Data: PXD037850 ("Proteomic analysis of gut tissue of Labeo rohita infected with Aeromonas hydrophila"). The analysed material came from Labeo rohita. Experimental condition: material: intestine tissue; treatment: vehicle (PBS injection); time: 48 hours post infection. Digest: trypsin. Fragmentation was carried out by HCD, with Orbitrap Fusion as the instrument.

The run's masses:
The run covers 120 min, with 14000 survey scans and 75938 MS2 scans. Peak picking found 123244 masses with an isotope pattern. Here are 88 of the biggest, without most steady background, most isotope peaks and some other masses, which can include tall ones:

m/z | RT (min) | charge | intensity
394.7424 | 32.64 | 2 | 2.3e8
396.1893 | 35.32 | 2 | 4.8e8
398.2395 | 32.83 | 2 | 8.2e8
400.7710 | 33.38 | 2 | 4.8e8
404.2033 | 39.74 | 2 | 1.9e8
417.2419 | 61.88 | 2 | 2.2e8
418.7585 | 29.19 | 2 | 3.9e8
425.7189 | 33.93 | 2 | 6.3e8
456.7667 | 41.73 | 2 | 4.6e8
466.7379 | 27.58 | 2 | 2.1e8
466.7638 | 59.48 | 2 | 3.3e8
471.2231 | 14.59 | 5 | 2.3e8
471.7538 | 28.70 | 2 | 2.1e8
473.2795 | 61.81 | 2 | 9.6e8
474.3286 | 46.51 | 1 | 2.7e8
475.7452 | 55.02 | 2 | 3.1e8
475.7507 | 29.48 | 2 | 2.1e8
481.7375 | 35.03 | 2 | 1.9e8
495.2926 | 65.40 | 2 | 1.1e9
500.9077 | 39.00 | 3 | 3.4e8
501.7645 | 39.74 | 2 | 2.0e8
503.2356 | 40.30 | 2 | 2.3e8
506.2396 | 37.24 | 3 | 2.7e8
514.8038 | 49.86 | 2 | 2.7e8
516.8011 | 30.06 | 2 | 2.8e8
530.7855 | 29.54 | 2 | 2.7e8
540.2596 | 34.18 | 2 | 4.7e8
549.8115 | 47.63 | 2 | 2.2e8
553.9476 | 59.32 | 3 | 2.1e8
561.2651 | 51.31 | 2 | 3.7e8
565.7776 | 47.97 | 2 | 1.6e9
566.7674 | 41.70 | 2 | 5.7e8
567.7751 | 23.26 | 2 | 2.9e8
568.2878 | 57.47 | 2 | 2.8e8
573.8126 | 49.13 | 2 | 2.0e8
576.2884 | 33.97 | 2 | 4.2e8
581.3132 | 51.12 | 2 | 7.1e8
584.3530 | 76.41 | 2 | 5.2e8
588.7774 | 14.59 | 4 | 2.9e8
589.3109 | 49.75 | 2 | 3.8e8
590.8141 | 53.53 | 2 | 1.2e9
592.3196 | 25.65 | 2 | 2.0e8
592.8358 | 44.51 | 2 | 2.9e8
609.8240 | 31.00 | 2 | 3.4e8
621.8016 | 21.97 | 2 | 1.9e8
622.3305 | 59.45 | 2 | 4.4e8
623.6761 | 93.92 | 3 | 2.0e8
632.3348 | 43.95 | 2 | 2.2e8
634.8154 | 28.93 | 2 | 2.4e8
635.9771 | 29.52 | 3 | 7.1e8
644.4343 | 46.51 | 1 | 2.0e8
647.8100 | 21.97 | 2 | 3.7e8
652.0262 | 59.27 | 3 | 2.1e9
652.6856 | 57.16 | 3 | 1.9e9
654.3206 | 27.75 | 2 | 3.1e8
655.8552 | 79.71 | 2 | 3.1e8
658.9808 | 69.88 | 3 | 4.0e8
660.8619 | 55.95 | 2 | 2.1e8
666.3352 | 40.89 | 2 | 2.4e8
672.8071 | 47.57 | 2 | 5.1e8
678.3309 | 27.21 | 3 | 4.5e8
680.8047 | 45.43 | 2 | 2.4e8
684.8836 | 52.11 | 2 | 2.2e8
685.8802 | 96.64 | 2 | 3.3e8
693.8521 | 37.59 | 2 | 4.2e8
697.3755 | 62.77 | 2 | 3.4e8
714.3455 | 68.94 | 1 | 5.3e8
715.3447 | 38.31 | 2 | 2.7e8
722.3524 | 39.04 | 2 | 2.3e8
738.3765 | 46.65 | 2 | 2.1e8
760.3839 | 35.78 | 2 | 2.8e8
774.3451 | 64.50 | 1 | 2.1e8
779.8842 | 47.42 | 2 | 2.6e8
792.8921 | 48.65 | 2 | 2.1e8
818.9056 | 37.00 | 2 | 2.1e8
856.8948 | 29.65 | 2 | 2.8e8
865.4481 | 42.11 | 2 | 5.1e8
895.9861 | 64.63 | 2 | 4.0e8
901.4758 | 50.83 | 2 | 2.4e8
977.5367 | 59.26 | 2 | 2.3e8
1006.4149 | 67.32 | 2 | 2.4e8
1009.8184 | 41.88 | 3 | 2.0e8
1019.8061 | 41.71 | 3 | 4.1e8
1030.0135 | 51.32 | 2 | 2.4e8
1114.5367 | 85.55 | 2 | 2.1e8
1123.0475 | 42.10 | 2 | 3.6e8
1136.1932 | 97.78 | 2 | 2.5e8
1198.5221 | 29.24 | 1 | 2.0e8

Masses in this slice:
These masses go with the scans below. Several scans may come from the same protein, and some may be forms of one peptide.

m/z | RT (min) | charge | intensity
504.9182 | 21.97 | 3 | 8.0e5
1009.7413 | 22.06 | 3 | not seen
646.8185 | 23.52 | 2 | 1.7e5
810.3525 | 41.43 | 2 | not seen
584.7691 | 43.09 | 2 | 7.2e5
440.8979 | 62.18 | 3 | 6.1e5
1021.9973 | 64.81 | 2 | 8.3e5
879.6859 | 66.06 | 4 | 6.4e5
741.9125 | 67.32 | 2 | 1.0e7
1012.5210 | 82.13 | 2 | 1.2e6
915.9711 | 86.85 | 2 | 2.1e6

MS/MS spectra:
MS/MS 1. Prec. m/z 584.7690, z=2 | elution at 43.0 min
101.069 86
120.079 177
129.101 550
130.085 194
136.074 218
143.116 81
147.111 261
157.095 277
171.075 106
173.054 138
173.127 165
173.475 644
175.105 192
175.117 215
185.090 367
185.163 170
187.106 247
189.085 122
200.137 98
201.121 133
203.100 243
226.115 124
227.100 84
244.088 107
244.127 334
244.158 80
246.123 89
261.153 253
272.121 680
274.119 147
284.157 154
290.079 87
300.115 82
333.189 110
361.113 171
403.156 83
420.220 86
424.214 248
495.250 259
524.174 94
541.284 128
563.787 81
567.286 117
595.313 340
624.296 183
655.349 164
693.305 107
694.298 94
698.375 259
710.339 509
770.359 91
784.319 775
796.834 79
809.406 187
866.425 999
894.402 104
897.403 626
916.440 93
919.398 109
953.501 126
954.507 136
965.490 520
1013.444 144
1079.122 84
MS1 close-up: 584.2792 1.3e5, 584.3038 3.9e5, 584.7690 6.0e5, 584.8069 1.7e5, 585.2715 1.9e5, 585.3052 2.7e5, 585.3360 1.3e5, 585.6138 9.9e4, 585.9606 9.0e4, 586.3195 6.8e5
What it could be:
- DGVIC(+57.02)EAYNK [99%]
Annotated peaks:
  129.101 y1-H2O
  130.085 y1-NH3
  136.074 immonium Y
  147.111 y1
  173.054 b2
  244.127 a3
  261.153 y2
  272.121 b3
  361.113 int C(+57.02)EA
  424.214 y3
  495.250 y4
  524.174 int C(+57.02)EAY
  624.296 y5
  784.319 y6
  897.403 y7
Likely also present: TTVGVDGTVYR, 2+, precursor 584.30. Ions: y1 175.117, b2 203.100, y5 595.313, y6 710.339, y7 809.406, y8 866.425, y9 965.490

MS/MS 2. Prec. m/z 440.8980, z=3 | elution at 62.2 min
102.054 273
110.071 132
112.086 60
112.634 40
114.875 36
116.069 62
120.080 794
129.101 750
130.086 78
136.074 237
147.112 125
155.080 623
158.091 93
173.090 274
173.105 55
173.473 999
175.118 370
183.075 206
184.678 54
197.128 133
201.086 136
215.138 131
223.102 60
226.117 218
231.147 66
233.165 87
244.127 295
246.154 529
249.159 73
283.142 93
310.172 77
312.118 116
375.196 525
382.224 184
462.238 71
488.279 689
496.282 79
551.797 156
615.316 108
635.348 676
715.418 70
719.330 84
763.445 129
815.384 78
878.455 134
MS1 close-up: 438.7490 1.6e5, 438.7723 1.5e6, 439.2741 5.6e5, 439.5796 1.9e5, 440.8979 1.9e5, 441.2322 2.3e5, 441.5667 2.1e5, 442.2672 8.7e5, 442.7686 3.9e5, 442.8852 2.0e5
What it could be:
- EAELDKFLEAR [99%]
Annotated peaks:
  102.054 a1
  112.086 immonium R-NH3
  120.080 immonium F
  158.091 y1-NH3
  173.090 a2
  175.118 y1
  183.075 b2-H2O
  201.086 b2
  244.127 int DK
  246.154 y2
  312.118 b3-H2O
  375.196 y3
  382.224 y6++
  488.279 y4
  496.282 y8++
  551.797 y9-H2O++
  635.348 y5
  763.445 y6
  815.384 b7-H2O

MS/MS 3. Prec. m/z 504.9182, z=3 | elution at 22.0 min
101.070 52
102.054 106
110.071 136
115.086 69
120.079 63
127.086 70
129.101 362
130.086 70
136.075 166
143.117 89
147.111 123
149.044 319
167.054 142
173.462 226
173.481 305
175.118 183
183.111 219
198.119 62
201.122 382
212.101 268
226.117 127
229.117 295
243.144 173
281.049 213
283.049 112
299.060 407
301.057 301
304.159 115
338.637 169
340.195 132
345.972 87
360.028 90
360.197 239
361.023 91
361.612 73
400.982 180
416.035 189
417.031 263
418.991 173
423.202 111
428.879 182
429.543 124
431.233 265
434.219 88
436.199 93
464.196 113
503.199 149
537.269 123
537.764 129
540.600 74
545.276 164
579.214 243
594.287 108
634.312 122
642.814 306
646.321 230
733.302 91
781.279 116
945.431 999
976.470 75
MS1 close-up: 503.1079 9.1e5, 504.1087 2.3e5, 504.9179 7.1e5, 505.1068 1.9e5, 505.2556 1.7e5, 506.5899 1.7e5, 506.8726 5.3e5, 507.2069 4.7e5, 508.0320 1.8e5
What it could be:
- LDPNKPSDTNAANR [99%]
Annotated peaks:
  175.118 y1
  201.122 a2
  229.117 b2
  340.195 int PNK
  360.197 y3
  428.879 y12+++
  431.233 y4
  537.269 y10++
  545.276 y5
  594.287 y11++
  642.814 y12++
  646.321 y6
  945.431 y9

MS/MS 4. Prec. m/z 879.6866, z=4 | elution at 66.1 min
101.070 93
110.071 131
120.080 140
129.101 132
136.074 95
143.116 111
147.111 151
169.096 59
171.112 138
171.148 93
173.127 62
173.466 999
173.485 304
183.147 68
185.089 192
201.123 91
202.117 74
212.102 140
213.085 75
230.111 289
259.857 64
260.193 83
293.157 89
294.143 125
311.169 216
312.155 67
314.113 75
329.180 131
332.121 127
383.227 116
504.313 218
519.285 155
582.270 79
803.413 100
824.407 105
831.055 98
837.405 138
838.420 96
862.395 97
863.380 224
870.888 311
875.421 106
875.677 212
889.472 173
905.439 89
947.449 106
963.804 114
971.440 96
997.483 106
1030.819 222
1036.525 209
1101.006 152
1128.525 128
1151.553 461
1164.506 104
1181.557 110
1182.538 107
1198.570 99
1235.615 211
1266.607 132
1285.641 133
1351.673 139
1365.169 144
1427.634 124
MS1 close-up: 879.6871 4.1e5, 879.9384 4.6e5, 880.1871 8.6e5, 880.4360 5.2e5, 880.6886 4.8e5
What it could be:
- QTVVNSC(+57.02)GTVGLVHAVANNQDSIDFDNNSALKK [90%]
Annotated peaks:
  101.070 a1
  110.071 immonium H
  120.080 immonium F
  129.101 y1-H2O
  147.111 y1
  202.117 a2
  212.102 b2-H2O
  213.085 b2-NH3
  230.111 b2
  311.169 b3-H2O
  312.155 b3-NH3
  329.180 b3
  803.413 b16-NH3++
  838.420 b17-H2O++
  875.421 p-NH3++++
  875.677 p-NH3++++ 13C
  889.472 y8
  947.449 y17++
  1036.525 y9
  1101.006 y20++
  1151.553 y10
  1198.570 b12-H2O
  1235.615 y23++
  1351.673 y12

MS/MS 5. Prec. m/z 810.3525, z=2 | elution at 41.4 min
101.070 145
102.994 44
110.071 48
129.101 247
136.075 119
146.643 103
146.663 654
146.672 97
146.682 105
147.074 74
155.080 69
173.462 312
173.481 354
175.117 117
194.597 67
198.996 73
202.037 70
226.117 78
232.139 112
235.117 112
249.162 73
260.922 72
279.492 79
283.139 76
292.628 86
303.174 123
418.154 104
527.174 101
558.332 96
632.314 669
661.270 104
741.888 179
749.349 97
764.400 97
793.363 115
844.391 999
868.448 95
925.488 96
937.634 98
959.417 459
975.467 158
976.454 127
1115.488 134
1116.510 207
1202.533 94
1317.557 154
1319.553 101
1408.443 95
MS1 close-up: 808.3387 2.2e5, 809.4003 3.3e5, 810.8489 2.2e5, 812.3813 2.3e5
What it could be:
- SSQDSGVDPDPTMAGR [99%]
Annotated peaks:
  101.070 immonium Q
  147.074 a2
  175.117 y1
  232.139 y2
  303.174 y3
  418.154 b4
  632.314 y6
  661.270 b7
  844.391 y8
  959.417 y9
  1115.488 y11
  1202.533 y12
  1317.557 y13

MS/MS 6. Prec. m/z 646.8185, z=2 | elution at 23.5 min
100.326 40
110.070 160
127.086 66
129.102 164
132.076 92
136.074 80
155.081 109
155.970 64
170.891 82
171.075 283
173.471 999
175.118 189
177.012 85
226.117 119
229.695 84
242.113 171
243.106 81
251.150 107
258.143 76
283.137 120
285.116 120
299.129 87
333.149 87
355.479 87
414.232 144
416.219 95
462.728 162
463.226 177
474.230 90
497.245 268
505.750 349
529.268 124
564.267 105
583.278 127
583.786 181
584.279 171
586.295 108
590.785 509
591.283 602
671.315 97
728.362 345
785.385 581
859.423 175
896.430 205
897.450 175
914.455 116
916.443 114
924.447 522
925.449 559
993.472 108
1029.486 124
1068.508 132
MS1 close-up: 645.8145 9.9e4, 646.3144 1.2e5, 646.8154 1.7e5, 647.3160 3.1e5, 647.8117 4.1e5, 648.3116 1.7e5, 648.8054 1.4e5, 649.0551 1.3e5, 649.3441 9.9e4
What it could be: no reliable match

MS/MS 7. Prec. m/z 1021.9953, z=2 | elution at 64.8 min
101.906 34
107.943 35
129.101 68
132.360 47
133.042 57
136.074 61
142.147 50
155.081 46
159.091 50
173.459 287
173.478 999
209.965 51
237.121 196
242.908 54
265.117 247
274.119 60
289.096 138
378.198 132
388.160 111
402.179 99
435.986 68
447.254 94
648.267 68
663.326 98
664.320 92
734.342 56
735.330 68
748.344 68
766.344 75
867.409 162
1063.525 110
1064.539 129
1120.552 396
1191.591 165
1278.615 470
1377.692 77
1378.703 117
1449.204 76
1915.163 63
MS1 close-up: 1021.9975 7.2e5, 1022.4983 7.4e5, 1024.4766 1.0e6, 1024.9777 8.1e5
What it could be:
- TYIC(+57.02)QVSAGPVGFSEAQTK [99%]
Annotated peaks:
  129.101 y1-H2O
  133.042 immonium C(cam)
  136.074 immonium Y
  155.081 int GP
  237.121 a2
  265.117 b2
  274.119 int IC(+57.02)
  289.096 int C(+57.02)Q
  378.198 b3
  388.160 int C(+57.02)QV
  402.179 int IC(+57.02)Q
  447.254 y4
  648.267 b5-H2O
  663.326 y6
  867.409 y8
  1063.525 y10
  1120.552 y11
  1191.591 y12
  1278.615 y13
  1377.692 y14
  1378.703 y14 13C

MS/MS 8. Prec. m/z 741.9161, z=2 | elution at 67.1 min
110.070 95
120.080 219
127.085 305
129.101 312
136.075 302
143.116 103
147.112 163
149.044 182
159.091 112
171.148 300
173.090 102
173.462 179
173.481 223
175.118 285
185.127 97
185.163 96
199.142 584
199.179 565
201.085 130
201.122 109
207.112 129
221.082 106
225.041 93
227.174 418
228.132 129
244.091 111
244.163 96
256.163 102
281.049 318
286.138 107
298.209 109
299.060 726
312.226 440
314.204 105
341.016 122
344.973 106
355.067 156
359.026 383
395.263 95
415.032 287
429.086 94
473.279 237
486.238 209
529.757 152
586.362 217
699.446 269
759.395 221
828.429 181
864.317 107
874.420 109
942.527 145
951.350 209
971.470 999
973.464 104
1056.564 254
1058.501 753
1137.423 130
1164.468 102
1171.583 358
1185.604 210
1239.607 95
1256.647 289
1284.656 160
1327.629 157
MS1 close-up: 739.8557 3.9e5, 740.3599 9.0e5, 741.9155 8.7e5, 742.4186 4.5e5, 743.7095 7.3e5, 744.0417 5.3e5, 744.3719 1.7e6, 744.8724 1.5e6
What it could be:
- VVLLSPDGEEVAVR [90%]
Annotated peaks:
  171.148 a2
  175.118 y1
  199.142 b2
  312.226 b3
  314.204 int LLS
  486.238 y9++
  529.757 y10++
  759.395 y7
  874.420 y8
  971.470 y9
  1058.501 y10
  1171.583 y11

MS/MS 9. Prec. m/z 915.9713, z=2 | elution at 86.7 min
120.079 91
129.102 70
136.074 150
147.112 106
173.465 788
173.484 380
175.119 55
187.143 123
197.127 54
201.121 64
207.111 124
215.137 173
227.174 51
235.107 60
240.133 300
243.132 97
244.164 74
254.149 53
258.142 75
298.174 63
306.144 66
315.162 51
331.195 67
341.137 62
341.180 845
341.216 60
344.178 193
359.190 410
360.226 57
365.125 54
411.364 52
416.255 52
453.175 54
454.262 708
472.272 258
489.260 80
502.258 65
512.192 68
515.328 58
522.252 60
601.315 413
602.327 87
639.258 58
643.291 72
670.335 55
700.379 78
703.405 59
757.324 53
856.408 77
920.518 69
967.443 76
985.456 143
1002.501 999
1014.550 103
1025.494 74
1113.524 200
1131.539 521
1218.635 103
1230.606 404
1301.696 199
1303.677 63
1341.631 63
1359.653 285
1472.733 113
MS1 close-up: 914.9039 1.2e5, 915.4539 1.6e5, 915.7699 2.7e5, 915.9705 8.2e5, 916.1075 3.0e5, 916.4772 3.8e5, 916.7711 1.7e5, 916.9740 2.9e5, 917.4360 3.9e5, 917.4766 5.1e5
What it could be:
- KTEIERHYEQLEQK [75%]
- KTEIEHRYEQLEQK [10%]
The order of two neighbouring residues is in doubt.
Annotated peaks, taking the likeliest candidate:
  129.102 y1-H2O
  136.074 immonium Y
  147.112 y1
  258.142 y2-NH3
  331.195 a3
  341.180 b3-H2O
  344.178 int TEI
  359.190 b3
  454.262 b4-H2O
  472.272 b4
  601.315 b5
  1230.606 y9
  1341.631 y10-H2O
  1359.653 y10
  1472.733 y11

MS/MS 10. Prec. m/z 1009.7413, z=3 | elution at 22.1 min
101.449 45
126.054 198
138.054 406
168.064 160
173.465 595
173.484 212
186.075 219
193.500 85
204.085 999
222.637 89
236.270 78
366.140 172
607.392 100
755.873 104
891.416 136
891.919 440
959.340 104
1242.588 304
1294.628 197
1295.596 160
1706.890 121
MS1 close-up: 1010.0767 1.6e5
What it could be: no peptide assigned

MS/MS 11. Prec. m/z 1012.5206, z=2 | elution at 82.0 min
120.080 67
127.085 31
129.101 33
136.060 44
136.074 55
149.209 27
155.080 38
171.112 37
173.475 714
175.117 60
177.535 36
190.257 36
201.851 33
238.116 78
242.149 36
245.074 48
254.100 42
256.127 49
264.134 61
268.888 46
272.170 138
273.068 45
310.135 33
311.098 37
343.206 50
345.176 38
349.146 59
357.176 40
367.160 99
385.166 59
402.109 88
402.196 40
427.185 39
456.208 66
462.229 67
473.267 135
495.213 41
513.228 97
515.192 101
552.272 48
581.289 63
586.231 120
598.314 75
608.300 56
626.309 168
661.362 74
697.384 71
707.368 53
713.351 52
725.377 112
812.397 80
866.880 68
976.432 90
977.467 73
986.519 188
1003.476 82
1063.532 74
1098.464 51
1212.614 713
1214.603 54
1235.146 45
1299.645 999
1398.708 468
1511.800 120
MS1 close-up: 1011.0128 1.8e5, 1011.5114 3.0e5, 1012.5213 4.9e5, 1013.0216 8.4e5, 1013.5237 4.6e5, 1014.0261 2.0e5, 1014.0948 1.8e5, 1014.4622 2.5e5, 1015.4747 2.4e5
What it could be:
- GPTEQLVSPEPEVFEIPR [99%]
Annotated peaks:
  120.080 immonium F
  127.085 a2
  155.080 b2
  175.117 y1
  238.116 b3-H2O
  242.149 int QL
  256.127 b3
  272.170 y2
  357.176 a4
  367.160 b4-H2O
  385.166 b4
  456.208 int PTEQ
  495.213 b5-H2O
  513.228 b5
  598.314 a6
  608.300 b6-H2O
  626.309 b6
  661.362 y5
  697.384 a7
  707.368 b7-H2O
  725.377 b7
  812.397 b8
  986.519 y8
  1212.614 y10
  1299.645 y11
  1398.708 y12
  1511.800 y13

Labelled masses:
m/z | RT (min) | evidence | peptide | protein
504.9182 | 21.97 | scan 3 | LDPNKPSDTNAANR | Basal cell adhesion molecule-like isoform X2 (A0A498LRE4)
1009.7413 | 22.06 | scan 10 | no label | -
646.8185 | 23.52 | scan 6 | no label | -
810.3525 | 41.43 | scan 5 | SSQDSGVDPDPTMAGR | Basal cell adhesion molecule-like isoform X2 (A0A498LRE4)
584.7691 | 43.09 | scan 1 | DGVIC(+57.02)EAYNK | Basal cell adhesion molecule-like isoform X2 (A0A498LRE4)
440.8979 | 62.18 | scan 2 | EAELDKFLEAR | Protein phosphatase 1B (A0ABQ8M6C1)
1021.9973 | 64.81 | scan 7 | TYIC(+57.02)QVSAGPVGFSEAQTK | Basal cell adhesion molecule-like isoform X2 (A0A498LRE4)
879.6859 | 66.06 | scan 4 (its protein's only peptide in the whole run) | QTVVNSC(+57.02)GTVGLVHAVANNQDSIDFDNNSALKK | Ubiquitin carboxyl-terminal hydrolase (A0ABQ8N0F1) (rests on one peptide)
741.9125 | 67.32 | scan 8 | VVLLSPDGEEVAVR | a variant or close relative of Lamin-B1 (A0A498LZD2)
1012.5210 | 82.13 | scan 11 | GPTEQLVSPEPEVFEIPR | Protein phosphatase 1B (A0ABQ8M6C1)
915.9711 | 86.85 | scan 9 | KTEIERHYEQLEQK (uncertain) | a variant or close relative of GTPase IMAP family member 8-like protein (A0A498MGH5), if the peptide is right

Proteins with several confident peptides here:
- Scans 1, 3, 5 and 7: 4 peptides of Basal cell adhesion molecule-like isoform X2 (ROHU_030831, A0A498LRE4). These scans cover residues 70-85, 106-124, 428-437 and 451-464 of its 561 residues.
- Scans 2 and 11: 2 peptides of Protein phosphatase 1B (H4Q32_016520, A0ABQ8M6C1). These scans cover residues 208-225 and 304-314 of its 473 residues.